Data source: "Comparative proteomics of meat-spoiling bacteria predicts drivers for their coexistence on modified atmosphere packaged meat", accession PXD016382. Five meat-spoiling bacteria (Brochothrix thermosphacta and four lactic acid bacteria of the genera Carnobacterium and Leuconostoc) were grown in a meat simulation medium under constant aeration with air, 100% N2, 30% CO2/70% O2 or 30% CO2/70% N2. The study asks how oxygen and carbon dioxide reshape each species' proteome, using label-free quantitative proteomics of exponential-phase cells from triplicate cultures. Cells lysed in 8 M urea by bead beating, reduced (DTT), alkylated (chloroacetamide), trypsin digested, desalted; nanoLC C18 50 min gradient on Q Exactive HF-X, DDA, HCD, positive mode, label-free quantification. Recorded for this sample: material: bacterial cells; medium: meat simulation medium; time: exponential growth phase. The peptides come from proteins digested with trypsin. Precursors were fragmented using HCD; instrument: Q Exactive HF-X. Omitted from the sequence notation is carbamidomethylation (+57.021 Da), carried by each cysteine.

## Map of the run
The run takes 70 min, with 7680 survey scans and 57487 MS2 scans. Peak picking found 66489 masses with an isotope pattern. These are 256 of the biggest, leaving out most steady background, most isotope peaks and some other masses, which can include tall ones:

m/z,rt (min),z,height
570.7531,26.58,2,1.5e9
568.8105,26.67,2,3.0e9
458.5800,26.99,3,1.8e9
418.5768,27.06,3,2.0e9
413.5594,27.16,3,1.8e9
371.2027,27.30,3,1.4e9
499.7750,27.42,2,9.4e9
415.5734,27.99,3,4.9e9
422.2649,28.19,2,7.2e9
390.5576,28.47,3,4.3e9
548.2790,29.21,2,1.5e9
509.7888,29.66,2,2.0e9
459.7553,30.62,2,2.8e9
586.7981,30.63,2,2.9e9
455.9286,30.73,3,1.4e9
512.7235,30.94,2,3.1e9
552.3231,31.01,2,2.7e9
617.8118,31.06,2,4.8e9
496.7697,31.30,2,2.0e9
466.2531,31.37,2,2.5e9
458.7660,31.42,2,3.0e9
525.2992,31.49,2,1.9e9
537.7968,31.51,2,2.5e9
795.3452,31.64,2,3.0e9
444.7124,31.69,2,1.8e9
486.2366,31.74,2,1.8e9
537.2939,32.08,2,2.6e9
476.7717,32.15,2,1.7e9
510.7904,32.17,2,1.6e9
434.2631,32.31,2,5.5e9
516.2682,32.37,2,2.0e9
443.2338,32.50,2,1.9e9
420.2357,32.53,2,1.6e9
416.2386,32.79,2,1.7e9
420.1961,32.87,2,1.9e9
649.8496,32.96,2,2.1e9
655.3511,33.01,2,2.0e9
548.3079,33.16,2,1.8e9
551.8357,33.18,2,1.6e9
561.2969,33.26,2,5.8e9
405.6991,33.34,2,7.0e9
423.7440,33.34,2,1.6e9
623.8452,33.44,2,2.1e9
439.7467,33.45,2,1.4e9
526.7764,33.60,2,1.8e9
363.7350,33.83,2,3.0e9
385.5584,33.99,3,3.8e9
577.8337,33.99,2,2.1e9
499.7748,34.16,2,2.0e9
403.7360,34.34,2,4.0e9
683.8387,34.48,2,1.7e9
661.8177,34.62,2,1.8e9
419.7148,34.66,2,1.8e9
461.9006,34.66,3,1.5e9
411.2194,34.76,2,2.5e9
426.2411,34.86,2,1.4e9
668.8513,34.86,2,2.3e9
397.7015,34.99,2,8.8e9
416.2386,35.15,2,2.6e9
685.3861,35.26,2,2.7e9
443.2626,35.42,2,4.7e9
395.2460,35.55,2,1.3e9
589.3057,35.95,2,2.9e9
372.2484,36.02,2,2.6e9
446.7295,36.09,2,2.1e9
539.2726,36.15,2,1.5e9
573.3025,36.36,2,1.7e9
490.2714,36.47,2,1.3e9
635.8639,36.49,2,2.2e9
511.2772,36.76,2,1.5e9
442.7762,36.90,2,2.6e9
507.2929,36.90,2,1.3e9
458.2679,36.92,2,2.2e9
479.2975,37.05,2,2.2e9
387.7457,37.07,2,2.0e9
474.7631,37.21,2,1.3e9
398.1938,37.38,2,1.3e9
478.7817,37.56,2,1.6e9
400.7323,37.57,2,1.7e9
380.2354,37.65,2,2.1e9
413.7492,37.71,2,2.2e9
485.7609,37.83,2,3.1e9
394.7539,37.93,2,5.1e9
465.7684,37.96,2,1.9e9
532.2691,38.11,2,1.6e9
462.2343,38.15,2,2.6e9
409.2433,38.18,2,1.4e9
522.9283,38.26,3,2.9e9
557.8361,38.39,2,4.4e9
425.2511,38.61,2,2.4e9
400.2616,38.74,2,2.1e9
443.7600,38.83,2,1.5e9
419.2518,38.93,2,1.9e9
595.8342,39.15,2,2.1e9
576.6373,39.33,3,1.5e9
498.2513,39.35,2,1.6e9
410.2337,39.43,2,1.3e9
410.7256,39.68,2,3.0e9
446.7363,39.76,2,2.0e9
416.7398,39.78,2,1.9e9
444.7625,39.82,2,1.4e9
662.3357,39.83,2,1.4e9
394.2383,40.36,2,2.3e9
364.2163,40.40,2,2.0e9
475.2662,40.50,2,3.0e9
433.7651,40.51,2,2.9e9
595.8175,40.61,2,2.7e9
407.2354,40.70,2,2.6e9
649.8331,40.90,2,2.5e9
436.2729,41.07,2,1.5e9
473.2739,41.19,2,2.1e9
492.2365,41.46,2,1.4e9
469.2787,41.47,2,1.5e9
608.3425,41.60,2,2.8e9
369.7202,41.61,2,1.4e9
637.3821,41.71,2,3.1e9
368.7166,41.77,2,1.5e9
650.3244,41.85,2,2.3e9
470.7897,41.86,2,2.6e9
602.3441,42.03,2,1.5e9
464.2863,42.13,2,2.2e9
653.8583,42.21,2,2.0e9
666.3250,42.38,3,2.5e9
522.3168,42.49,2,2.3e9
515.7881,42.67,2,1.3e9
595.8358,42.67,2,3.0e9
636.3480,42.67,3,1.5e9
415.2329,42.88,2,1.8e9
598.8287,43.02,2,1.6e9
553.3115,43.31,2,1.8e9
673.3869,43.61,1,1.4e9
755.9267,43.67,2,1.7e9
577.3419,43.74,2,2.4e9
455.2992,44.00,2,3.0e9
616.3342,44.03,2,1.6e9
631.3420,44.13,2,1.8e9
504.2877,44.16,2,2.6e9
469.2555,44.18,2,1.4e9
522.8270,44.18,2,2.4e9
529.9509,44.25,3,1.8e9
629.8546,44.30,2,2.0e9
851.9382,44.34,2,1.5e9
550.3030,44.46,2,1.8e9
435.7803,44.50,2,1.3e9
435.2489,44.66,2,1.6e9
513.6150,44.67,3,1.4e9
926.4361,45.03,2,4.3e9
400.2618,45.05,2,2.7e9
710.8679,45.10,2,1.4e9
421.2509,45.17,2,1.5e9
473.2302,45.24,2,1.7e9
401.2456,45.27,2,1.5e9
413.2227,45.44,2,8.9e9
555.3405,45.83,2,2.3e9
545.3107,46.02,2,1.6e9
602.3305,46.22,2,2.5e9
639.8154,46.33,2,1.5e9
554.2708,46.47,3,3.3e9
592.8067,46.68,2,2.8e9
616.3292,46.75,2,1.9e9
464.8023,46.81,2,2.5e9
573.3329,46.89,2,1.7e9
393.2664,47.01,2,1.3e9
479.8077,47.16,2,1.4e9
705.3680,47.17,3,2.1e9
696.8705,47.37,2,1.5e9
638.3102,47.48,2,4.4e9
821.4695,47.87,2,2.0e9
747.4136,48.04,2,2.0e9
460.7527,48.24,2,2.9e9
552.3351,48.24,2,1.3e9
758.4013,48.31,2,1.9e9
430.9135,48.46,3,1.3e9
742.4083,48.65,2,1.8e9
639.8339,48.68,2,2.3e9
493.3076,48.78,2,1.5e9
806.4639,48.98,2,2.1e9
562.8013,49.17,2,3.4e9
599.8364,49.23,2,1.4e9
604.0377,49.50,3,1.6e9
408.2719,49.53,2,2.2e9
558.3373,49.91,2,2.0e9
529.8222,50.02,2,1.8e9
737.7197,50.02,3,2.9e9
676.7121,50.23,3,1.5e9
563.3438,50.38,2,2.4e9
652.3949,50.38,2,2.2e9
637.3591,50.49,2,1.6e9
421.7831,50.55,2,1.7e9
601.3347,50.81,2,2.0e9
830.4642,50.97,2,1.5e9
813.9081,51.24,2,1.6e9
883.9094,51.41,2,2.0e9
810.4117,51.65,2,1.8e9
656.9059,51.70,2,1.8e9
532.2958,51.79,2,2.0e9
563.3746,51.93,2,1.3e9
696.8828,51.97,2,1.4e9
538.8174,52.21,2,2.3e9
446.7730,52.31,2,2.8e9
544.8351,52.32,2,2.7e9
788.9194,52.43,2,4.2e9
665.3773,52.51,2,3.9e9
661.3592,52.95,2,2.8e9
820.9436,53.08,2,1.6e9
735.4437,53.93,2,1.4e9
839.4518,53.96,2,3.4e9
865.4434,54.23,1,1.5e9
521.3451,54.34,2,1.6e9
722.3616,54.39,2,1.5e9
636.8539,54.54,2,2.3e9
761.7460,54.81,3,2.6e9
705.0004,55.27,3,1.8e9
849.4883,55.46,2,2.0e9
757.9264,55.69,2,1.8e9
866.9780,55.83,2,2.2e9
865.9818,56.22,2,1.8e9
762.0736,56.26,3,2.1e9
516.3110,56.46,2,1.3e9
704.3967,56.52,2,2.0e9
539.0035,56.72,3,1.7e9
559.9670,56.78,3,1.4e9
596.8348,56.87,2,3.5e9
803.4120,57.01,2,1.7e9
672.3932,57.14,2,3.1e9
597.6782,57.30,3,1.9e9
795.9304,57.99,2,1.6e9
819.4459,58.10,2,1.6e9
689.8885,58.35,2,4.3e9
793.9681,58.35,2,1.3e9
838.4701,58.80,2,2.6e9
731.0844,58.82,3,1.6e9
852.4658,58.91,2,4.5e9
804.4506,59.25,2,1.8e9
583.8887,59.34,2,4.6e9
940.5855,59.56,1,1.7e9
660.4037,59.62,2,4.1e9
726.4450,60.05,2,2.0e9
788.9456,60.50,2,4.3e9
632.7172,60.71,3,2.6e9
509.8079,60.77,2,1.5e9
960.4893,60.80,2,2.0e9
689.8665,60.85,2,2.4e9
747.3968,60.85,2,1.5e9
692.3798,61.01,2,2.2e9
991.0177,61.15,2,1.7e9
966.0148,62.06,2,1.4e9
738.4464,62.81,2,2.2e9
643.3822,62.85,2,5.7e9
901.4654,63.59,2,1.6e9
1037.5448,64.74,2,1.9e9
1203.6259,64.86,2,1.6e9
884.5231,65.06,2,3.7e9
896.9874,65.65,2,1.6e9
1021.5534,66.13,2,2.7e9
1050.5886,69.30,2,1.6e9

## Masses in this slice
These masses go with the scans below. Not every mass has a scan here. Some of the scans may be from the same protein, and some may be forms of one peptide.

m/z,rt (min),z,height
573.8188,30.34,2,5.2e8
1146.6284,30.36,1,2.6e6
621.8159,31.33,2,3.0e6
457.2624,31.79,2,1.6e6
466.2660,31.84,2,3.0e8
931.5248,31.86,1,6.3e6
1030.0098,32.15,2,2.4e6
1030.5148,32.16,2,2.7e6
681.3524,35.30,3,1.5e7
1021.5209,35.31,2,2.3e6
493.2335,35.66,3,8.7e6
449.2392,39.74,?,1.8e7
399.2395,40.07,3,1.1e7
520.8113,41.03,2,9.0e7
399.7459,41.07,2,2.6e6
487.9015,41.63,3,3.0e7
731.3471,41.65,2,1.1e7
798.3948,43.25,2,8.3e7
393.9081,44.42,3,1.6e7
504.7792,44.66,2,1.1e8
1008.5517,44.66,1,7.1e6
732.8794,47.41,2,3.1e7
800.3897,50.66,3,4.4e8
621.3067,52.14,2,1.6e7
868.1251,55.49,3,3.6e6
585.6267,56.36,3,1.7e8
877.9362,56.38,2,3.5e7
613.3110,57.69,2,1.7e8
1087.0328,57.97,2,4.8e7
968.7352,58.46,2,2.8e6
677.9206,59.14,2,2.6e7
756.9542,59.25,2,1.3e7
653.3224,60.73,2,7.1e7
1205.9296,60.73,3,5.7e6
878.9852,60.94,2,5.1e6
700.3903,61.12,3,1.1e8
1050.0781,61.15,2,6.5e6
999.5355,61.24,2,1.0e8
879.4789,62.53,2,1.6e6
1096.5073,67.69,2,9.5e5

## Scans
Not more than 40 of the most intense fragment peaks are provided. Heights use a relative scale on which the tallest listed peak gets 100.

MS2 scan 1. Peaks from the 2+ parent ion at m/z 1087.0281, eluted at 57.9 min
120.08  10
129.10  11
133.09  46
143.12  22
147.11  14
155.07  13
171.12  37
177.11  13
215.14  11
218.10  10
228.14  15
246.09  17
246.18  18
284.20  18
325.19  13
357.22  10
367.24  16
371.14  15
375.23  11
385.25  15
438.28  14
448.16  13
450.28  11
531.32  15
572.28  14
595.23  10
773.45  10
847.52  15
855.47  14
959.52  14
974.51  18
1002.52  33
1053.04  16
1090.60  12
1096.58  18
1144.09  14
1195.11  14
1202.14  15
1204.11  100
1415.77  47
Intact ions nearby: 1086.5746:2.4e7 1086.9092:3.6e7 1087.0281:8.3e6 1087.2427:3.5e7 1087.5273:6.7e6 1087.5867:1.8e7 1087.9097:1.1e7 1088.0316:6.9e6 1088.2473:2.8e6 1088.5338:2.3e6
Likeliest peptide: NMSDFYPEVLQNQAFIEK
ID confidence: 0.90
Source protein: Alanine--tRNA ligase (alaS, A0A1D2KAI1)
Ion assignments:
y1	147.11
y9	1090.60
y12	1415.77
b2	246.09
b4	448.16
b5	595.23
y1-H2O	129.10
a2	218.10
imm(F)	120.08

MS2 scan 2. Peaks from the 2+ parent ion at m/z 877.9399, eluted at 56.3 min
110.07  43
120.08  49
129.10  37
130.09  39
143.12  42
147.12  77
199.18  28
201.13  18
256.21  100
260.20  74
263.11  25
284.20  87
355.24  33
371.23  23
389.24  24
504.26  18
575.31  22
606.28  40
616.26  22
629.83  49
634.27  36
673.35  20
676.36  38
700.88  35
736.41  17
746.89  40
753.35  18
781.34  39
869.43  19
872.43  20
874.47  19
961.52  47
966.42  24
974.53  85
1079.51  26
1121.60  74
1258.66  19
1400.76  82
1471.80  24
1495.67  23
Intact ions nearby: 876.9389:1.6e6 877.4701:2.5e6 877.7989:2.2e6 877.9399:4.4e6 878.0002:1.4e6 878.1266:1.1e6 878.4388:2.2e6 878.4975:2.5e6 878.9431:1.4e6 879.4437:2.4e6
Likeliest peptide: FDFSHFGQITADELK
ID confidence: 0.99
Source protein: Alanine--tRNA ligase (alaS, A0A1D2KAI1)
Ion assignments:
y1	147.12
y2	260.20
y3	389.24
y5	575.31
y6	676.36
y9	974.53
y10	1121.60
y11	1258.66
y11++	629.83
y12++	673.35
y13++	746.89
b2	263.11
b5	634.27
b6	781.34
b8	966.42
b9	1079.51
b13	1495.67
y1-H2O	129.10
y1-NH3	130.09
y3-H2O	371.23
b5-H2O	616.26
a5	606.28
a6	753.35
precursor-NH3++	869.43
imm(H)	110.07
imm(F)	120.08

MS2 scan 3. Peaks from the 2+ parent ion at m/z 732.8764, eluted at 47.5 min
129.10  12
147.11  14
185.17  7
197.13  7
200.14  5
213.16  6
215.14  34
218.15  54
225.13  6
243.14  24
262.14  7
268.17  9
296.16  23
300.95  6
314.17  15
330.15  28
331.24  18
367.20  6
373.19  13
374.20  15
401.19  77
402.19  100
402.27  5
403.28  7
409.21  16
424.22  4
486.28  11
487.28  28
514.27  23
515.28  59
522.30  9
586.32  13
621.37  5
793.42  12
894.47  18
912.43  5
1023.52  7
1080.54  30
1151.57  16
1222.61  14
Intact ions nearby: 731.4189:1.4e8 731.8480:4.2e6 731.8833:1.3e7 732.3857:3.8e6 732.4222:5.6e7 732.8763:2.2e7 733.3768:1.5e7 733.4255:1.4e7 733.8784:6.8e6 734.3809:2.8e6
Likeliest peptide: ELAAGETGDVIFDK
ID confidence: 0.99
Source protein: Alanine--tRNA ligase (alaS, A0A1D2KAI1)
Ion assignments:
y1	147.11
y2	262.14
y3	409.21
y4	522.30
y5	621.37
y7	793.42
y8	894.47
y9	1023.52
y10	1080.54
y11	1151.57
y12	1222.61
b2	243.14
b3	314.17
y1-H2O	129.10
b2-H2O	225.13
b3-H2O	296.16
b4-H2O	367.20
b5-H2O	424.22
a2	215.14

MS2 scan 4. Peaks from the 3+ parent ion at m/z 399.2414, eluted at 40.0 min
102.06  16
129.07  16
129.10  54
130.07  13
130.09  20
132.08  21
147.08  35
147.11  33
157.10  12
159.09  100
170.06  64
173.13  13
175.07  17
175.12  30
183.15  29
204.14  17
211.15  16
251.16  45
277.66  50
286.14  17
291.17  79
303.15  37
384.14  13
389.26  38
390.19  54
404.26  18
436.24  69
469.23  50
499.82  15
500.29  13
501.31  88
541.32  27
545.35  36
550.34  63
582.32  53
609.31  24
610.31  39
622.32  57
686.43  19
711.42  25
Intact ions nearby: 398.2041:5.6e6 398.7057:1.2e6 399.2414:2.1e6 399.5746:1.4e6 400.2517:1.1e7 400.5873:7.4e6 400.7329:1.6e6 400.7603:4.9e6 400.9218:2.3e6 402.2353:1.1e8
Likeliest peptide: IM(ox)HAILPISGK
ID confidence: 0.99
Source protein: Aquaporin family protein (CNY62_07250, A0A1D2KWI3)
Ion assignments:
y1	147.11
y2	204.14
y3	291.17
y4	404.26
y5	501.31
y5++	251.16
b4	469.23
b5	582.32
y1-H2O	129.10
y1-NH3	130.09

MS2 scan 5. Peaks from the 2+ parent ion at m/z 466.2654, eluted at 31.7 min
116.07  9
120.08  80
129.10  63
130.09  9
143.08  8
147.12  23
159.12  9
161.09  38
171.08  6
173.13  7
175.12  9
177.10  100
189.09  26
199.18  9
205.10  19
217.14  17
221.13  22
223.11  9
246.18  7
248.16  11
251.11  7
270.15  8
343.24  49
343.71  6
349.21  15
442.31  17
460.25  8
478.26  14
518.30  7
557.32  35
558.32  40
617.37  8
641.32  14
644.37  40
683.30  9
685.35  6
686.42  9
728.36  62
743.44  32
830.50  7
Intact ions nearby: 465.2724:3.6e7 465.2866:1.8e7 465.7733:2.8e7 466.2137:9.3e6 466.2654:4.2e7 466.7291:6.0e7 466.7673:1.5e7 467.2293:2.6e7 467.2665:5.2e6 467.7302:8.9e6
Likeliest peptide: TSVSDVPVK
ID confidence: 0.99
Source protein: Alanine--tRNA ligase (alaS, A0A1D2KAI1)
Ion assignments:
y1	147.12
y2	246.18
y3	343.24
y4	442.31
y6	644.37
y7	743.44
b2	189.09
y1-H2O	129.10
y1-NH3	130.09
b2-H2O	171.08
b3-H2O	270.15
a2	161.09
Further peaks fit a co-eluting peptide: GFSYETTK, 2+, precursor 466.73. Ions: b2 205.10, y2 248.16, y3 349.21, y4 478.26, y5 641.32, y6 728.36

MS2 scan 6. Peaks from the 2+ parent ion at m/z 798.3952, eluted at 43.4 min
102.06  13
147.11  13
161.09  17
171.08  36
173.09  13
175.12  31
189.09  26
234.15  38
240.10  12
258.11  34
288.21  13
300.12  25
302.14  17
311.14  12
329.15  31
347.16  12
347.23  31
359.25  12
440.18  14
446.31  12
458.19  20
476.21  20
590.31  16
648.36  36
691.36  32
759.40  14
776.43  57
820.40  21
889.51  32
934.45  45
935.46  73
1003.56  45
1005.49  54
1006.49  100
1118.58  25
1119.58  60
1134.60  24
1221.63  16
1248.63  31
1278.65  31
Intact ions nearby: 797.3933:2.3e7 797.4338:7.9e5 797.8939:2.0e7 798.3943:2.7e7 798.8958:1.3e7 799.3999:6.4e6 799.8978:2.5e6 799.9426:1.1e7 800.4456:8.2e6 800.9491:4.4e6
Likeliest peptide: STEGSMNIQSDVLSK
ID confidence: 0.99
Source protein: Alanine--tRNA ligase (alaS, A0A1D2KAI1)
Ion assignments:
y1	147.11
y2	234.15
y3	347.23
y4	446.31
y6	648.36
y7	776.43
y8	889.51
y9	1003.56
y10	1134.60
y11	1221.63
y12	1278.65
b2	189.09
y7-NH3	759.40
b2-H2O	171.08
b3-H2O	300.12
a2	161.09
int SDV	302.14
imm(E)	102.06
Further peaks fit a co-eluting peptide: SSTAELANETCAAIR, 2+, precursor 797.39. Ions: y1 175.12, y2 288.21, b4 347.16, y3 359.25, b5 476.21, y5 590.31, y6 691.36, y8 934.45, y9 1005.49, y10 1118.58

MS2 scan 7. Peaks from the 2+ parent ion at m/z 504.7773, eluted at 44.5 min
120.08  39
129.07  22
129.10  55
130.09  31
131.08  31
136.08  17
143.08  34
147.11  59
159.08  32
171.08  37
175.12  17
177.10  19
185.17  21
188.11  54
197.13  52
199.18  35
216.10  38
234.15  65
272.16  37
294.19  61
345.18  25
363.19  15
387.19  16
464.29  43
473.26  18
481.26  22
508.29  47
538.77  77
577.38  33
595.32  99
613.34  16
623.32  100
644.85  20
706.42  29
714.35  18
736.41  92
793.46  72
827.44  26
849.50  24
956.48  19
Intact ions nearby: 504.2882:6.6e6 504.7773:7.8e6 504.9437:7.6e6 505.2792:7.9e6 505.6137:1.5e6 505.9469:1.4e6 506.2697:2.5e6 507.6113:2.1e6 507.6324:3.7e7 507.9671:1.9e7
Likeliest peptide: NTSEIGIFK
ID confidence: 0.99
Source protein: Alanine--tRNA ligase (alaS, A0A1D2KAI1)
Ion assignments:
y1	147.11
y2	294.19
y4	464.29
y5	577.38
y6	706.42
y7	793.46
b2	216.10
y1-H2O	129.10
y1-NH3	130.09
a2	188.11
int SEIG	387.19
imm(F)	120.08
Further peaks fit a co-eluting peptide: SAIIDVYAR, 2+, precursor 504.29. Ions: b2 159.08, y1 175.12, b3 272.16, y4 508.29, y5 623.32, y6 736.41, y7 849.50

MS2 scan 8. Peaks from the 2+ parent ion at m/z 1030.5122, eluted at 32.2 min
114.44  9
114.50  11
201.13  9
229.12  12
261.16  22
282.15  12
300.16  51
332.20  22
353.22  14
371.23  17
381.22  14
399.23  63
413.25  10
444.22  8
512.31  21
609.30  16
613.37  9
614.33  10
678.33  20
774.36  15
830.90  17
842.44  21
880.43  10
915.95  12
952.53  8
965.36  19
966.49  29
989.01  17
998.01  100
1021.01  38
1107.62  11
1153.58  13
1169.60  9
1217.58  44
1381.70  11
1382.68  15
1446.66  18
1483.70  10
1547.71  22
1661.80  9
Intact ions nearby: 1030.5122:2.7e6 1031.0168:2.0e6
Likeliest peptide: EVAVITGGN(deam)GGGRPDM(ox)AQAGGK isolated at M+1
ID confidence: 0.90
Source protein: Alanine--tRNA ligase (alaS, A0A1D2KAI1)
Ion assignments:
y3	261.16
y4	332.20
y7	678.33
y13	1217.58
y13++	609.30
y16	1446.66
y17	1547.71
y17++	774.36
y18++	830.90
y19++	880.43
y20++	915.95
b2	229.12
b3	300.16
b4	399.23
b5	512.31
b6	613.37
b9	842.44
b13	1169.60
b15	1381.70
y7-CH4SO	614.33
y13-CH4SO	1153.58
y17-CH4SO	1483.70
b3-H2O	282.15
b4-H2O	381.22
a2	201.13
a4	371.23
precursor-CH4SO++	998.01
precursor-H2O++	1021.01

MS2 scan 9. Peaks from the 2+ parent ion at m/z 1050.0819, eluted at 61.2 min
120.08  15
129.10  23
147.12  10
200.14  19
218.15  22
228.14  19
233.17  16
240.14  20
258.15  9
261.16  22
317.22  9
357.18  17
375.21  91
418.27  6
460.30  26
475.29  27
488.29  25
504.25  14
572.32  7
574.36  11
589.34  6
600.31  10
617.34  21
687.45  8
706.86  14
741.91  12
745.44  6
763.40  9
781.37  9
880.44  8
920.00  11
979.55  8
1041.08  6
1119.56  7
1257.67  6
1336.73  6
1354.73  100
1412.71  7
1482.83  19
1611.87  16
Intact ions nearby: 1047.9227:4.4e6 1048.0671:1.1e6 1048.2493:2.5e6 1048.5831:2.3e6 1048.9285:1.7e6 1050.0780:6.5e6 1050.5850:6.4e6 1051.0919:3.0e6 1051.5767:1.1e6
Likeliest peptide: FLNIEKPFMYELVGTVAK
ID confidence: 0.99
Source protein: Alanine--tRNA ligase (alaS, A0A1D2KAI1)
Ion assignments:
y1	147.12
y2	218.15
y3	317.22
y4	418.27
y5	475.29
y6	574.36
y7	687.45
y9	979.55
y11	1257.67
y12	1354.73
y13	1482.83
y13++	741.91
y14	1611.87
y16++	920.00
b2	261.16
b3	375.21
b4	488.29
b5	617.34
b6	745.44
b11	1412.71
b11++	706.86
b12++	763.40
y1-H2O	129.10
y2-H2O	200.14
y12-H2O	1336.73
b5-NH3	600.31
a2	233.17
a4	460.30
a5	589.34
precursor-H2O++	1041.08
int LN	228.14
int EK-H2O	240.14
int EK	258.15
int NIE	357.18
int PFMYEL	781.37
imm(F)	120.08

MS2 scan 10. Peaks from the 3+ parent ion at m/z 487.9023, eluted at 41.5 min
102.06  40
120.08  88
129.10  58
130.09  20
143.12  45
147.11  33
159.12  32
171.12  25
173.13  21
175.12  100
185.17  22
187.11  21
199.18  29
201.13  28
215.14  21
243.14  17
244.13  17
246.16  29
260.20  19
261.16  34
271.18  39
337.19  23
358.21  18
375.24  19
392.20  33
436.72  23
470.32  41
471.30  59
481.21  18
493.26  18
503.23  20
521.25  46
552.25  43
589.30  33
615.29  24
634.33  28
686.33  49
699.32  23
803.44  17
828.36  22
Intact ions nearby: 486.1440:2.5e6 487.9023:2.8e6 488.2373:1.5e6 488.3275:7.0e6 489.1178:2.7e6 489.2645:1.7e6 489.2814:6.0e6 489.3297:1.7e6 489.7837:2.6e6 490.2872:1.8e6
Likeliest peptide: VDHEAFEIEMNK
ID confidence: 0.99
Source protein: Alanine--tRNA ligase (alaS, A0A1D2KAI1)
Ion assignments:
y1	147.11
y2	261.16
y3	392.20
y4	521.25
y5	634.33
b4	481.21
b5	552.25
b6	699.32
b7	828.36
y1-H2O	129.10
y1-NH3	130.09
y2-NH3	244.13
y4-H2O	503.23
y10-H2O++	615.29
a2	187.11
imm(E)	102.06
imm(F)	120.08

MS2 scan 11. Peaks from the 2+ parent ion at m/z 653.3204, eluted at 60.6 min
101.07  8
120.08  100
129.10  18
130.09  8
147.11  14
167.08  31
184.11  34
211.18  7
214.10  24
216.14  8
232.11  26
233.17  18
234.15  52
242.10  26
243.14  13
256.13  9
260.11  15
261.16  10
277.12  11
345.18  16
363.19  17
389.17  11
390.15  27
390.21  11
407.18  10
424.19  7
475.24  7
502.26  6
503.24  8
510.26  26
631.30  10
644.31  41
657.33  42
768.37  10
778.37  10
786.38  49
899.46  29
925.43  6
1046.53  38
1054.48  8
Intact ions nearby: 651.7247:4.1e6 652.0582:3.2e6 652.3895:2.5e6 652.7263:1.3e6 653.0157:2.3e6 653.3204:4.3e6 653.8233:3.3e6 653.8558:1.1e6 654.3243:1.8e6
Likeliest peptide: QMFLEFFESK
ID confidence: 0.99
Source protein: Alanine--tRNA ligase (alaS, A0A1D2KAI1)
Ion assignments:
y1	147.11
y2	234.15
y3	363.19
y4	510.26
y5	657.33
y6	786.38
y7	899.46
y8	1046.53
b2	260.11
b3	407.18
y1-H2O	129.10
y1-NH3	130.09
y2-H2O	216.14
y3-H2O	345.18
y6-H2O	768.37
b2-H2O	242.10
b3-H2O	389.17
b3-NH3	390.15
b4-H2O	502.26
b4-NH3	503.24
b5-H2O	631.30
b6-H2O	778.37
b8-H2O	1054.48
a1	101.07
a2	232.11
precursor-H2O++	644.31
int FL-CO	233.17
int LE	243.14
int FL	261.16
int EF	277.12
int FLE	390.21
int EFF	424.19
imm(F)	120.08

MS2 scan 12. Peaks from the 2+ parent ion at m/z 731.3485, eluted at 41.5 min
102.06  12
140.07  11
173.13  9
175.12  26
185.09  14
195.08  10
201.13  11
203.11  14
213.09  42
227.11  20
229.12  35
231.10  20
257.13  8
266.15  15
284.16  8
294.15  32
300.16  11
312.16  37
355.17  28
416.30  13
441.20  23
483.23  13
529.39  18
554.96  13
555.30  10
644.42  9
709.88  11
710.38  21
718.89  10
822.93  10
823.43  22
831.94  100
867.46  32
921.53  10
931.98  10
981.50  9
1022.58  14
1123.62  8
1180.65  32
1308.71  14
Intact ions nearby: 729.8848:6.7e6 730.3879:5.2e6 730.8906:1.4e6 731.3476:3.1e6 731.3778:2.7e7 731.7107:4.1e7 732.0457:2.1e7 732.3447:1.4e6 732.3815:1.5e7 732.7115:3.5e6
Likeliest peptide: VDHEAFEIEMNK
ID confidence: 0.60
Also possible: none of these, probability 0.40
Source protein: Alanine--tRNA ligase (alaS, A0A1D2KAI1), if the peptide is right
Ion assignments: none

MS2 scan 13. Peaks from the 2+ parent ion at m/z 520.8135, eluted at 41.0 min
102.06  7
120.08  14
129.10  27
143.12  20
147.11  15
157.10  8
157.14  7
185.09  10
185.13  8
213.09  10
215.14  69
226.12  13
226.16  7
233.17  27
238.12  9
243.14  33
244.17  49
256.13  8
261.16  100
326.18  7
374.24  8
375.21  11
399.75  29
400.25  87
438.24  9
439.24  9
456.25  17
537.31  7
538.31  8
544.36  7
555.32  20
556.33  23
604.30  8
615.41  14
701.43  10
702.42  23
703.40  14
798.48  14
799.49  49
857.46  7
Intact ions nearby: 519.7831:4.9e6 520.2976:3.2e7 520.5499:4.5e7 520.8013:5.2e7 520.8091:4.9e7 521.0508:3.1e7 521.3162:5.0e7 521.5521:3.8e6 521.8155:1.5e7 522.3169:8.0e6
Likeliest peptide: IEPSASLVPK
ID confidence: 0.90
Source protein: Alanine--tRNA ligase (alaS, A0A1D2KAI1)
Ion assignments:
y1	147.11
y2	244.17
y7	701.43
y8	798.48
y8++	399.75
b2	243.14
y1-H2O	129.10
y2-H2O	226.16
a2	215.14
int PSA-H2O	238.12
int PSA	256.13
int PSASL	456.25
int PSASLV	555.32
imm(E)	102.06

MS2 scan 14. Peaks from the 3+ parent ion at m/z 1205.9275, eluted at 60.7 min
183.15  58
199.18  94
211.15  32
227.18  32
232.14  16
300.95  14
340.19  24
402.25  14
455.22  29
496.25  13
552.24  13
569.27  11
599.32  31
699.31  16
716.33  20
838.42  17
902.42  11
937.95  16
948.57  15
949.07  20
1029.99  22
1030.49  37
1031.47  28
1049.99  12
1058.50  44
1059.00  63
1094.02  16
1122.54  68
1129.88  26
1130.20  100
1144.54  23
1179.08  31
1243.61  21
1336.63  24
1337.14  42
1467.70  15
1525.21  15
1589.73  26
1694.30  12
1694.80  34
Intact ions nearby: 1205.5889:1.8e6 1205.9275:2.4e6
Likeliest peptide: IIPIEDN(deam)FWEIGAGPSGPNTEIFYDRGEAYDK isolated at M+1
ID confidence: 0.75
Also possible: IIPIEDNFWEIGAGPSGPNTEIFYDRGEAYDK isolated at M+2, probability 0.15
Source protein: Alanine--tRNA ligase (alaS, A0A1D2KAI1)
Ion assignments for the first candidate:
y4	496.25
y7	838.42
y16++	937.95
y18++	1029.99
y19++	1058.50
y20++	1094.02
y21++	1122.54
y22++	1179.08
y23++	1243.61
y24++	1336.63
y26++	1467.70
y27++	1525.21
y28++	1589.73
y30++	1694.80
y30+++	1130.20
b2	227.18
y19-NH3++	1049.99
a2	199.18
int PIE	340.19
int PIED	455.22
y18++ 13C	1030.49
y19++ 13C	1059.00
y24++ 13C	1337.14

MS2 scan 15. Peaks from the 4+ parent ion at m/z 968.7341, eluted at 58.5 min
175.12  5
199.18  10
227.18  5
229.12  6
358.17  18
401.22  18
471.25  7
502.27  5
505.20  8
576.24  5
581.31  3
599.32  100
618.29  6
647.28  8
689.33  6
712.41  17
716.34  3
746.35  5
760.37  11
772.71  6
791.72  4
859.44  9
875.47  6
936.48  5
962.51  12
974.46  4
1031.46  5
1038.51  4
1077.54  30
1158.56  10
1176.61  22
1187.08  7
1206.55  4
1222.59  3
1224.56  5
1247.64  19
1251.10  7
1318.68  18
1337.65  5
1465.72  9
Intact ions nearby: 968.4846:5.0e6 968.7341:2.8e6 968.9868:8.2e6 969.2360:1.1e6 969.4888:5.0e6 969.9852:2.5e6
Likeliest peptide: IIPIEDNFWEIGAGPSGPNTEIFYDRGEAYDKEK isolated at M+1
ID confidence: 0.55
Also possible: none of these, probability 0.45
Source protein: Alanine--tRNA ligase (alaS, A0A1D2KAI1), if the peptide is right
Ion assignments:
y20++	1158.56
y20+++	772.71
y21++	1187.08
y21+++	791.72
y22++	1222.59
y23++	1251.10
b2	227.18
y9-H2O	1077.54
a2	199.18

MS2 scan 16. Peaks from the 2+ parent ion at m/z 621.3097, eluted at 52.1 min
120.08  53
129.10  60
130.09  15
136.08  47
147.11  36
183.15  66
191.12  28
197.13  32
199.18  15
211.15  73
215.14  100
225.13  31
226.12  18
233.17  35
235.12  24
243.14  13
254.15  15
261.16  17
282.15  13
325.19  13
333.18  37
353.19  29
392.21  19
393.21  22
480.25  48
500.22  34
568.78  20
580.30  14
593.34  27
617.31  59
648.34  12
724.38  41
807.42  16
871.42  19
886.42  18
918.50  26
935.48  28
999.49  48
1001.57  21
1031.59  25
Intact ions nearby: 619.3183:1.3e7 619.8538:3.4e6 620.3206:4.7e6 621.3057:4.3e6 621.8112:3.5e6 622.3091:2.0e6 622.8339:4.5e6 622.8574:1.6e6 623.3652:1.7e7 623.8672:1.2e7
Likeliest peptide: ELGAM(ox)MLFGEK
ID confidence: 0.99
Source protein: Alanine--tRNA ligase (alaS, A0A1D2KAI1)
Ion assignments:
y1	147.11
y3	333.18
y4	480.25
y5	593.34
y6	724.38
y7	871.42
y9	999.49
b2	243.14
y1-H2O	129.10
y1-NH3	130.09
y7-CH4SO	807.42
y9-CH4SO	935.48
b2-H2O	225.13
b3-H2O	282.15
b4-H2O	353.19
b5-H2O	500.22
a2	215.14
imm(F)	120.08

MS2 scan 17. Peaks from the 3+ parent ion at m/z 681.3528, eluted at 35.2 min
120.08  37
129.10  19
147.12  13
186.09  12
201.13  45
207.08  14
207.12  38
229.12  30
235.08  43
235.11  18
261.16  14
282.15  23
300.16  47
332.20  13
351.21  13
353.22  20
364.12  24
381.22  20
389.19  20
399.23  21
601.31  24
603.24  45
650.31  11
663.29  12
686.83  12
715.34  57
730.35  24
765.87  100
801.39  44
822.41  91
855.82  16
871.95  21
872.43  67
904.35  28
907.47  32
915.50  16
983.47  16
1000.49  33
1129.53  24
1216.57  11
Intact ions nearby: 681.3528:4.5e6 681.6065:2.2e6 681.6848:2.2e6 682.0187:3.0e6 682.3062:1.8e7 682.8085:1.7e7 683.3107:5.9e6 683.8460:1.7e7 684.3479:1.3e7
Likeliest peptide: EVAVITGGNGGGRPDMAQAGGK
ID confidence: 0.90
Source protein: Alanine--tRNA ligase (alaS, A0A1D2KAI1)
Ion assignments:
y1	147.12
y3	261.16
y4	332.20
y8++	389.19
y15++	686.83
y16++	715.34
y17++	765.87
y18++	822.41
y19++	871.95
y20++	907.47
b2	229.12
b3	300.16
b4	399.23
y1-H2O	129.10
b3-H2O	282.15
b4-H2O	381.22
a2	201.13
int AGG	186.09
Further peaks fit a co-eluting peptide: M(ox)SEQAAESYGFK, 2+, precursor 682.31. Ions: b2 235.08, y3 351.21, b3 364.12, y5 601.31, y6 730.35, y7 801.39, y8 872.43, y9 1000.49, y10 1129.53, y11 1216.57

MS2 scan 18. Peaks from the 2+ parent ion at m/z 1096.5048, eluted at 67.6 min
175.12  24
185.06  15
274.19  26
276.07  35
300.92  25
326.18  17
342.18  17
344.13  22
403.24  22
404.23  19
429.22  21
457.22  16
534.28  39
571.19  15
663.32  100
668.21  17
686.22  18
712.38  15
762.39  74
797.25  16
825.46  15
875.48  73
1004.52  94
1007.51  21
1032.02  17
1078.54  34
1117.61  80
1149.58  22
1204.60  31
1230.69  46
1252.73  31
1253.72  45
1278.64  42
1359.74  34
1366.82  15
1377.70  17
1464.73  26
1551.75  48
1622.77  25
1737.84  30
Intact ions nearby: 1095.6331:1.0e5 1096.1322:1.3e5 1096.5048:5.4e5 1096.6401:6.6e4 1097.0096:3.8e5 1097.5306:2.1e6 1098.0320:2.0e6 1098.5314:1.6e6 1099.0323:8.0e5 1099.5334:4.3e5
Likeliest peptide: no reliable match

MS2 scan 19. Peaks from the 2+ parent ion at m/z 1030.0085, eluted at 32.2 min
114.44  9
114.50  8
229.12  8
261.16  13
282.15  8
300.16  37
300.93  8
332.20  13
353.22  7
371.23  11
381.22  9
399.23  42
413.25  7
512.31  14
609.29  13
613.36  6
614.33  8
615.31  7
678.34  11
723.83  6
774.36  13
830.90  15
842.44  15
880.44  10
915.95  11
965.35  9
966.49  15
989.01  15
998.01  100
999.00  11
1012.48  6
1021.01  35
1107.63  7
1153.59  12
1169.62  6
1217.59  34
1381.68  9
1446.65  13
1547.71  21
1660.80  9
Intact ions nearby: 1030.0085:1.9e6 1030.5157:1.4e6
Relative to scan 17, this peptide measures about 16.97 Da heavier. Recurring here: scan 17's b2, b3, b4, y3 and y4. Moved by the same mass, divided by the ion's charge: that scan's y16++ to 723.83, y17++ to 774.36, y18++ to 830.90, y19++ to 880.44, y20++ to 915.95.
Likeliest peptide: EVAVITGGN(deam)GGGRPDM(ox)AQAGGK
ID confidence: 0.90
Source protein: Alanine--tRNA ligase (alaS, A0A1D2KAI1)
Ion assignments:
y3	261.16
y4	332.20
y7	678.34
y13	1217.59
y13++	609.29
y16	1446.65
y16++	723.83
y17	1547.71
y17++	774.36
y18	1660.80
y18++	830.90
y19++	880.44
y20++	915.95
b2	229.12
b3	300.16
b4	399.23
b5	512.31
b6	613.36
b9	842.44
b15	1381.68
y13-CH4SO	1153.59
b3-H2O	282.15
b4-H2O	381.22
a4	371.23
precursor-CH4SO++	998.01
precursor-H2O++	1021.01

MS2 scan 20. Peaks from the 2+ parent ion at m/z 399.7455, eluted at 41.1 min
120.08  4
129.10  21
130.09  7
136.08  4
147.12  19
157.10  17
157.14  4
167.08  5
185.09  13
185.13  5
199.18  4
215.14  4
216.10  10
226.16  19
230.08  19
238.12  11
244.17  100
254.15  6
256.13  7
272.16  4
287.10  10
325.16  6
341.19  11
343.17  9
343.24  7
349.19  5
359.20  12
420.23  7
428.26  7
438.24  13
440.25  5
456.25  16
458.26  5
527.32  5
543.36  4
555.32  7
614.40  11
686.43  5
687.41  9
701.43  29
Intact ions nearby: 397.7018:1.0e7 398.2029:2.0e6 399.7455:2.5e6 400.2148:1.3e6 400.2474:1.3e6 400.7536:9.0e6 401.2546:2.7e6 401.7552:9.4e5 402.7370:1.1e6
Against scan 13, this peptide measures about 242.14 Da lighter. Shared peaks include that scan's y1, y2 and y7.
Likeliest peptide: PSASLVPK
ID confidence: 0.99
Source protein: Alanine--tRNA ligase (alaS, A0A1D2KAI1)
Ion assignments:
y1	147.12
y2	244.17
y3	343.24
y5	543.36
y6	614.40
y7	701.43
b2	185.09
b3	256.13
b4	343.17
b5	456.25
b6	555.32
y1-H2O	129.10
y1-NH3	130.09
y2-H2O	226.16
b2-H2O	167.08
b3-H2O	238.12
b4-H2O	325.16
b5-H2O	438.24
a2	157.10
a6	527.32
int ASL-H2O	254.15
int ASL	272.16
int SASL	359.20

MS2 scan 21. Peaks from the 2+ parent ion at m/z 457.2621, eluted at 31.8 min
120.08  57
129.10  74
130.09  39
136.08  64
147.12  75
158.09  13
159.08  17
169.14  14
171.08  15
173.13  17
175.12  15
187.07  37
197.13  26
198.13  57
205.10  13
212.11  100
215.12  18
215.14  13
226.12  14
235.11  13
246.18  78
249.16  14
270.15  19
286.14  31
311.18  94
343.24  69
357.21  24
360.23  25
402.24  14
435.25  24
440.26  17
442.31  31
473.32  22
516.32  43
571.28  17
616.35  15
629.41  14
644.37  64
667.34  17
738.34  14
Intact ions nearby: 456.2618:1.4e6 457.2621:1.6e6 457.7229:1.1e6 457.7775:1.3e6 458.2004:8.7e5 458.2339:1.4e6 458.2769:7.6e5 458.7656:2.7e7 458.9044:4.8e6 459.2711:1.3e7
Likeliest peptide: T(-h2o)SVSDVPVK
ID confidence: 0.45
Also possible: TS(-h2o)VSDVPVK, probability 0.40
Source protein: Alanine--tRNA ligase (alaS, A0A1D2KAI1)
Ion assignments for the first candidate:
y1	147.12
y2	246.18
y3	343.24
y4	442.31
y6	644.37
b2	171.08
b3	270.15
b6	571.28
y1-H2O	129.10
y1-NH3	130.09

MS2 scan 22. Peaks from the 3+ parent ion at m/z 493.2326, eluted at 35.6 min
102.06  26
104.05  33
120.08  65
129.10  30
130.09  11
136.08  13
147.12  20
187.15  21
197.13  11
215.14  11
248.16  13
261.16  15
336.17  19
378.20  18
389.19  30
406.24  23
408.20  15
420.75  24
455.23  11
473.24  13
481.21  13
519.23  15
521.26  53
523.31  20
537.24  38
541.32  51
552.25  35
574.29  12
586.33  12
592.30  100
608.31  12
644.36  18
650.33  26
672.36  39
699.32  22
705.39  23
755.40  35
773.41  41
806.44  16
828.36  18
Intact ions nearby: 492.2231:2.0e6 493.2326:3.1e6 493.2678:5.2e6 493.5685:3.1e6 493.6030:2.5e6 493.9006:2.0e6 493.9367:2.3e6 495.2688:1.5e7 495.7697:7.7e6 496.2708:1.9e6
Compared with scan 10, this peptide measures about 15.99 Da heavier. Recurring here: that scan's b4, b5, b6, b7, y1 and y2. Moved by the same mass: that scan's y3 to 408.20, y4 to 537.24, y5 to 650.33.
Likeliest peptide: VDHEAFEIEM(ox)NK
ID confidence: 0.99
Source protein: Alanine--tRNA ligase (alaS, A0A1D2KAI1)
Ion assignments:
y1	147.12
y2	261.16
y3	408.20
y4	537.24
y5	650.33
b4	481.21
b5	552.25
b6	699.32
b7	828.36
y1-H2O	129.10
y1-NH3	130.09
y4-CH4SO	473.24
y4-H2O	519.23
y5-CH4SO	586.33
imm(E)	102.06
imm(M)	104.05
imm(F)	120.08

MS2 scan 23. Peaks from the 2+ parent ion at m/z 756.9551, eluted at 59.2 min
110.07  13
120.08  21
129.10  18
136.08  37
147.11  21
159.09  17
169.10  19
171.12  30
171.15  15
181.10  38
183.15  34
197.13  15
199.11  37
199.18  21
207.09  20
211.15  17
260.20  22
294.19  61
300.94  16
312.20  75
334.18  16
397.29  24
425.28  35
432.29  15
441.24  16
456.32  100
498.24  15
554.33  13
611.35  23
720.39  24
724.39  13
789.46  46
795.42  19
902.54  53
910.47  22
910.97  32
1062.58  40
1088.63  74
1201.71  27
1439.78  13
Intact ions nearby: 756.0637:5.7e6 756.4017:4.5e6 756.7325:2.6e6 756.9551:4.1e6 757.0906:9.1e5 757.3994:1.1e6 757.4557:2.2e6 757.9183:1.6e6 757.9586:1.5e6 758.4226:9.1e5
Likeliest peptide: PTLLWINSGVATLK
ID confidence: 0.99
Source protein: Alanine--tRNA ligase (alaS, A0A1D2KAI1)
Ion assignments:
y1	147.11
y2	260.20
y4	432.29
y8	789.46
y9	902.54
y10	1088.63
y11	1201.71
b2	199.11
b3	312.20
b4	425.28
y1-H2O	129.10
b2-H2O	181.10
b3-H2O	294.19
a2	171.12
a4	397.29
imm(W)	159.09

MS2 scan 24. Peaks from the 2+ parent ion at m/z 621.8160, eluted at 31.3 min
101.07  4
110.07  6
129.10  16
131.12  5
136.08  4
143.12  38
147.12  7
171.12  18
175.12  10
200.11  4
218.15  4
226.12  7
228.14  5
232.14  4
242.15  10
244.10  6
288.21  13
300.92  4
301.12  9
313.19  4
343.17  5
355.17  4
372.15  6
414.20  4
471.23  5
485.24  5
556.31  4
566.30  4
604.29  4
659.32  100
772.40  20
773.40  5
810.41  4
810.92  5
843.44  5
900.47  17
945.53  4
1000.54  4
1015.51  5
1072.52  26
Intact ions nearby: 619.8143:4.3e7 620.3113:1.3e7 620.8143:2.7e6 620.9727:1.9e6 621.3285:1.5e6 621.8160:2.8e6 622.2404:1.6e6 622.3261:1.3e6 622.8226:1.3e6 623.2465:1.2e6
Likeliest peptide: AVGDGALPSNEGR
ID confidence: 0.99
Source protein: Alanine--tRNA ligase (alaS, A0A1D2KAI1)
Ion assignments:
y1	175.12
y2	232.14
y6	659.32
y7	772.40
y8	843.44
y9	900.47
y11	1072.52
b2	171.12
b3	228.14
b4	343.17
b6	471.23
b7-H2O	566.30
a2	143.12
int GAL	242.15
int NE	244.10
int NEG	301.12

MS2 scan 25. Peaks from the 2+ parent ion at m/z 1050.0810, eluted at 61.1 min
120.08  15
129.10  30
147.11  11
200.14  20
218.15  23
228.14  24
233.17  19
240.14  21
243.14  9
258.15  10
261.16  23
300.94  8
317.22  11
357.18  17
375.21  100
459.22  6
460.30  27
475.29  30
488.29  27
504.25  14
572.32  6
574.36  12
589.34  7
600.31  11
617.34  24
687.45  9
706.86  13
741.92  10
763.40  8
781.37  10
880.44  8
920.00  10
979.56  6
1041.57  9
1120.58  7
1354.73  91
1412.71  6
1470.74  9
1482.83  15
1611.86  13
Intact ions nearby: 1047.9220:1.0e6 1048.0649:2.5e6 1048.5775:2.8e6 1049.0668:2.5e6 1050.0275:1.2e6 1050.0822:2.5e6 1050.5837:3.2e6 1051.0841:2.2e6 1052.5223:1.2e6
The same precursor as scan 9 and at about the same time. Recurring here: that scan's y6, y7, y9, y12, y13, y13++, y14 and y16++.
Likeliest peptide: FLNIEKPFMYELVGTVAK
ID confidence: 0.99
Source protein: Alanine--tRNA ligase (alaS, A0A1D2KAI1)
Ion assignments:
y1	147.11
y2	218.15
y3	317.22
y5	475.29
y6	574.36
y7	687.45
y9	979.56
y12	1354.73
y13	1482.83
y13++	741.92
y14	1611.86
y16++	920.00
b2	261.16
b3	375.21
b4	488.29
b5	617.34
b11	1412.71
b11++	706.86
b12++	763.40
y1-H2O	129.10
y2-H2O	200.14
b5-NH3	600.31
a2	233.17
a4	460.30
a5	589.34
precursor-NH3++	1041.57
int LN	228.14
int EK-H2O	240.14
int IE	243.14
int EK	258.15
int NIE	357.18
int PFMYEL	781.37
imm(F)	120.08

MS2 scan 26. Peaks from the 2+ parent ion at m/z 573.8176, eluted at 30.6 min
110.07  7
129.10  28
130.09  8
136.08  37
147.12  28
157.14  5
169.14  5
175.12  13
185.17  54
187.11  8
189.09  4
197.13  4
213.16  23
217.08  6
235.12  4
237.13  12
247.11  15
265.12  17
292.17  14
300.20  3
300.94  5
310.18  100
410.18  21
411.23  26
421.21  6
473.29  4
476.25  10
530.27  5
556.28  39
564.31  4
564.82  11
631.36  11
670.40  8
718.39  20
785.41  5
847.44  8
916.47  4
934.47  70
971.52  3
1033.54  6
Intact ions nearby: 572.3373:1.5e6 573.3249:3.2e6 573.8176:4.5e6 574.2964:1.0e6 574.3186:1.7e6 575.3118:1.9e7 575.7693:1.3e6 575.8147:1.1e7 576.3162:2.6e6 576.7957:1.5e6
Likeliest peptide: IVSESGTGAGIR
ID confidence: 0.99
Source protein: Alanine--tRNA ligase (alaS, A0A1D2KAI1)
Ion assignments:
y1	175.12
y5	473.29
y7	631.36
y8	718.39
y9	847.44
y10	934.47
y11	1033.54
b2	213.16
b3	300.20
b4-H2O	411.23
a2	185.17
precursor-H2O++	564.82

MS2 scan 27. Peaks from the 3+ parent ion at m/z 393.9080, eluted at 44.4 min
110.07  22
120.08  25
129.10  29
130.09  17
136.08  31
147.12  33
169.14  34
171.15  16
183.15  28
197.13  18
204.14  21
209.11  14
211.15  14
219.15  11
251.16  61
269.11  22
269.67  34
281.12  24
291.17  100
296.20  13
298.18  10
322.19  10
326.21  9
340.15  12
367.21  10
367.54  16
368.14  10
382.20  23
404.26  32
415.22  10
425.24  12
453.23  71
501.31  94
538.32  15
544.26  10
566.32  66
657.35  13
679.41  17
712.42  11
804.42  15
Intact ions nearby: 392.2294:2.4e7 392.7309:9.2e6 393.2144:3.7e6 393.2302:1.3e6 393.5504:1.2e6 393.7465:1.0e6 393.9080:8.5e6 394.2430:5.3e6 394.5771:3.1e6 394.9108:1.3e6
Relative to scan 4, the neutral mass is about 16.00 Da lighter. Shared peaks include that scan's y1, y2, y3, y4, y5 and y5++. Shifted by that mass: scan 4's b4 to 453.23, b5 to 566.32.
Likeliest peptide: IMHAILPISGK
ID confidence: 0.99
Source protein: Aquaporin family protein (CNY62_07250, A0A1D2KWI3)
Ion assignments:
y1	147.12
y2	204.14
y3	291.17
y4	404.26
y5	501.31
y5++	251.16
b3	382.20
b4	453.23
b5	566.32
b6	679.41
y1-H2O	129.10
y1-NH3	130.09
a4	425.24
a5	538.32
int LP-CO	183.15
int HA	209.11
int LP	211.15
int MH	269.11
int PIS	298.18
int HAI	322.19
int MHA	340.15
imm(H)	110.07

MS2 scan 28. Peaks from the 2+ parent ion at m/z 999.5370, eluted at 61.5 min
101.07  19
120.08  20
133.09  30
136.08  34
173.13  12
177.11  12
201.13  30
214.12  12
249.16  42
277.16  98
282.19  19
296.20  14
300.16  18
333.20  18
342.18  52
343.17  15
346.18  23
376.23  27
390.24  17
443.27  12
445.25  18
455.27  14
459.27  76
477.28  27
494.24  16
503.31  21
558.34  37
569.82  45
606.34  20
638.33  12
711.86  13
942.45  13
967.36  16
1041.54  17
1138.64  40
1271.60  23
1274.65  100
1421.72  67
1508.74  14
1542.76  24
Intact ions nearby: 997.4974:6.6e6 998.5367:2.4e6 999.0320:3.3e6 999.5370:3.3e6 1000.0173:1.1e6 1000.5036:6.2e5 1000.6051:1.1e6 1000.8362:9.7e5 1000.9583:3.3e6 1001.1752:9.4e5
Likeliest peptide: LYVTVFPEDTESIAVWK isolated at M+1
ID confidence: 0.90
Source protein: Alanine--tRNA ligase (alaS, A0A1D2KAI1)
Ion assignments:
y2	333.20
y4	503.31
y11	1274.65
y12	1421.72
b2	277.16
b3	376.23
b4	477.28
b4-H2O	459.27
b5-H2O	558.34
a2	249.16
int VT-CO	173.13
int VT	201.13
int TVFP	445.25
imm(F)	120.08
imm(Y)	136.08

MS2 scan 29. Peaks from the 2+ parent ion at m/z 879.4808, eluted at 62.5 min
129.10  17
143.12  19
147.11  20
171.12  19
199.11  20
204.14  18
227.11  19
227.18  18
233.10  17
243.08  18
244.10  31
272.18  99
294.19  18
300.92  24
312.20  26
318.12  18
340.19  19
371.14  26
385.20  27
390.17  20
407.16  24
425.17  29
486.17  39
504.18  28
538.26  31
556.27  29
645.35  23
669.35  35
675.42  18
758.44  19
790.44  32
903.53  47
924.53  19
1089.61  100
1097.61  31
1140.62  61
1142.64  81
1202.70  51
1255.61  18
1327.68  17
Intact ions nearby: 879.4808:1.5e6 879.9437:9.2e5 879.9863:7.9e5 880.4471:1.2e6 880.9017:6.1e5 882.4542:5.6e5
Likeliest peptide: EDPTLLWIN(deam)SGVATLK
ID confidence: 0.90
Source protein: Alanine--tRNA ligase (alaS, A0A1D2KAI1)
Ion assignments:
y1	147.11
y7	675.42
y8	790.44
y9	903.53
y10	1089.61
y11	1202.70
b5	556.27
b6	669.35
y1-H2O	129.10
b4-H2O	425.17
b5-H2O	538.26
int PTL-H2O	294.19
int PTL	312.20

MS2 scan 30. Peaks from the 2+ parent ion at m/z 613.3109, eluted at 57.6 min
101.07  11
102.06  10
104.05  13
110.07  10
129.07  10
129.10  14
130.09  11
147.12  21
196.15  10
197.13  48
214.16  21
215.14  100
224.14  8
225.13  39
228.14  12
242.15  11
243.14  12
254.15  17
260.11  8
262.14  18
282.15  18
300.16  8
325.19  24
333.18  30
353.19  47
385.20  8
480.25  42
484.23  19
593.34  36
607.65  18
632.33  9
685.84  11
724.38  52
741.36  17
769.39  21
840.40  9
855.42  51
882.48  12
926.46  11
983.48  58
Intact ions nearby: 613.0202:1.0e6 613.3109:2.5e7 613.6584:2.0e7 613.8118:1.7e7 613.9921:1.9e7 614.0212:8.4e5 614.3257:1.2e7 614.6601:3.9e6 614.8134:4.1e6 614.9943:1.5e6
Relative to scan 16, the neutral mass is about 16.00 Da lighter. Recurring here: that scan's b2, y1, y3, y4, y5 and y6. Shifted by that mass: that scan's y7 to 855.42, y9 to 983.48.
Likeliest peptide: ELGAMMLFGEK
ID confidence: 0.99
Source protein: Alanine--tRNA ligase (alaS, A0A1D2KAI1)
Ion assignments:
y1	147.12
y3	333.18
y4	480.25
y5	593.34
y6	724.38
y7	855.42
y8	926.46
y9	983.48
b2	243.14
b3	300.16
y1-H2O	129.10
y1-NH3	130.09
b2-H2O	225.13
b3-H2O	282.15
b4-H2O	353.19
b5-H2O	484.23
a1	102.06
a2	215.14
int GA-CO	101.07
int GA	129.07
int LGA	242.15
int GAM	260.11
imm(M)	104.05

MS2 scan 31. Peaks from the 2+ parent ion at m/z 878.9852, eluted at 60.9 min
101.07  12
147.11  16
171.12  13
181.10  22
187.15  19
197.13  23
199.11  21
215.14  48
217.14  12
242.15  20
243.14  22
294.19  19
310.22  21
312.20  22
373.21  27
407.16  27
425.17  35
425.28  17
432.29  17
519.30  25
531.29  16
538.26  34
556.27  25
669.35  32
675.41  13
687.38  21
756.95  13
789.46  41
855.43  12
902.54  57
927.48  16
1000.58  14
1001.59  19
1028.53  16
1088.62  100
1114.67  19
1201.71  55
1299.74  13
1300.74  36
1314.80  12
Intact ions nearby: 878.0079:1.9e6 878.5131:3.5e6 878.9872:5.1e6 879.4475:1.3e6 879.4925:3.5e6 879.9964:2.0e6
Compared with scan 29, the neutral mass is about 0.99 Da lighter. Recurring here: scan 29's b5, b6, y1 and y7. Shifted by that mass: scan 29's y8 to 789.46, y9 to 902.54, y10 to 1088.62, y11 to 1201.71.
Likeliest peptide: EDPTLLWINSGVATLK
ID confidence: 0.90
Source protein: Alanine--tRNA ligase (alaS, A0A1D2KAI1)
Ion assignments:
y1	147.11
y4	432.29
y7	675.41
y8	789.46
y9	902.54
y10	1088.62
y11	1201.71
y12	1314.80
y14++	756.95
b5	556.27
b6	669.35
b7	855.43
b4-H2O	425.17
b5-H2O	538.26
int VA	171.12
int PT-H2O	181.10
int TL-CO	187.15
int TL-H2O	197.13
int PT	199.11
int TL	215.14
int PTL-H2O	294.19
int PTL	312.20
int PTLL	425.28

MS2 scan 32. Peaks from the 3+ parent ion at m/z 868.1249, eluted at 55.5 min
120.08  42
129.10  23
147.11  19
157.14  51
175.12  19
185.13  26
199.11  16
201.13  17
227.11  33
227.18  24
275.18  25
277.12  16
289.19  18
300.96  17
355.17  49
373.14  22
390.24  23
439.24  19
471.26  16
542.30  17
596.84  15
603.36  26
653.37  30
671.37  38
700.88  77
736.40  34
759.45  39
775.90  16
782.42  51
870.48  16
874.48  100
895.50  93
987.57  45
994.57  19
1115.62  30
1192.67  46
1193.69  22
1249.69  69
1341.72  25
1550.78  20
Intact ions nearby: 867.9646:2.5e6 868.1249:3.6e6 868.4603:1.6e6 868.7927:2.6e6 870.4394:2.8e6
Likeliest peptide: LSAQAAQSLFENPEQIDGVNVTAAK isolated at M+1
ID confidence: 0.95
Source protein: Alanine--tRNA ligase (alaS, A0A1D2KAI1)
Ion assignments:
y1	147.11
y3	289.19
y4	390.24
y6	603.36
y8	759.45
y9	874.48
y10	987.57
y11	1115.62
y13	1341.72
y13++	671.37
b2	201.13
b5	471.26
b6	542.30
b9	870.48
y1-H2O	129.10
int PEQ	355.17
imm(F)	120.08

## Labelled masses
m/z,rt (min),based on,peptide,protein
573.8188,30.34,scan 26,IVSESGTGAGIR,alaS
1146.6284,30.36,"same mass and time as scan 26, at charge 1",IVSESGTGAGIR,alaS
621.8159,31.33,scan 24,AVGDGALPSNEGR,alaS
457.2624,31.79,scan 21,T(-h2o)SVSDVPVK (site uncertain),alaS
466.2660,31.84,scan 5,TSVSDVPVK,alaS
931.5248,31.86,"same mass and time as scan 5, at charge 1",TSVSDVPVK,alaS
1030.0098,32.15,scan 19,EVAVITGGN(deam)GGGRPDM(ox)AQAGGK,alaS
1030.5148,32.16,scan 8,EVAVITGGN(deam)GGGRPDM(ox)AQAGGK isolated at M+1,alaS
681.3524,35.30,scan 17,EVAVITGGNGGGRPDMAQAGGK,alaS
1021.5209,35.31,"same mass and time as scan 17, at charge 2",EVAVITGGNGGGRPDMAQAGGK,alaS
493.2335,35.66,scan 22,VDHEAFEIEM(ox)NK,alaS
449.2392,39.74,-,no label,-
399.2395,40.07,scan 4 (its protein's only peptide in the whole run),IM(ox)HAILPISGK,Aquaporin family protein (A0A1D2KWI3) (rests on one peptide)
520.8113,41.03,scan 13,IEPSASLVPK,alaS
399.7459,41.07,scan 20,PSASLVPK,alaS
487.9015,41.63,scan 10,VDHEAFEIEMNK,alaS
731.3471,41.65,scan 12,VDHEAFEIEMNK (uncertain),"alaS, if the peptide is right"
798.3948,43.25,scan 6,STEGSMNIQSDVLSK,alaS
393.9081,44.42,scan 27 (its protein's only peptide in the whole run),IMHAILPISGK,Aquaporin family protein (A0A1D2KWI3) (rests on one peptide)
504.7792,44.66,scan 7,NTSEIGIFK,alaS
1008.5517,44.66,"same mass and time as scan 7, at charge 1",NTSEIGIFK,alaS
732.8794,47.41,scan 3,ELAAGETGDVIFDK,alaS
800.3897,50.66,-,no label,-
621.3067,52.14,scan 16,ELGAM(ox)MLFGEK,alaS
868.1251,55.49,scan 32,LSAQAAQSLFENPEQIDGVNVTAAK isolated at M+1,alaS
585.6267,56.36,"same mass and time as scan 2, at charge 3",FDFSHFGQITADELK,alaS
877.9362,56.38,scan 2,FDFSHFGQITADELK,alaS
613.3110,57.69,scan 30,ELGAMMLFGEK,alaS
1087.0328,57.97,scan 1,NMSDFYPEVLQNQAFIEK,alaS
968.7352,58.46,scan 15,IIPIEDNFWEIGAGPSGPNTEIFYDRGEAYDKEK isolated at M+1 (uncertain),"alaS, if the peptide is right"
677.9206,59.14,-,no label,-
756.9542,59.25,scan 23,PTLLWINSGVATLK,alaS
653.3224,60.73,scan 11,QMFLEFFESK,alaS
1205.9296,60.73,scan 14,IIPIEDN(deam)FWEIGAGPSGPNTEIFYDRGEAYDK isolated at M+1 (uncertain),alaS
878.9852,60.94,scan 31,EDPTLLWINSGVATLK,alaS
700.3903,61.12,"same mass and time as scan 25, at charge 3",FLNIEKPFMYELVGTVAK,alaS
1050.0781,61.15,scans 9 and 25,FLNIEKPFMYELVGTVAK,alaS
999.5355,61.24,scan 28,LYVTVFPEDTESIAVWK isolated at M+1,alaS
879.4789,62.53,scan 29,EDPTLLWIN(deam)SGVATLK,alaS
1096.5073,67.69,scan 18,no label,-

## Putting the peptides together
- Scans 1, 2, 3, 5, 6, 7, 8, 9, 10, 11, 13, 14, 16, 17, 19, 20, 21, 22, 23, 24, 25, 26, 28, 29, 30, 31 and 32: 20 peptides of Alanine--tRNA ligase (alaS, A0A1D2KAI1). These scans cover residues 11-20, 24-49, 125-141, 150-181, 292-304, 321-356, 421-432, 442-456, 487-500, 602-616, 644-654, 679-699, 729-737, 759-783 and 842-863 of its 881 residues. Scans 12 and 15 may belong here too.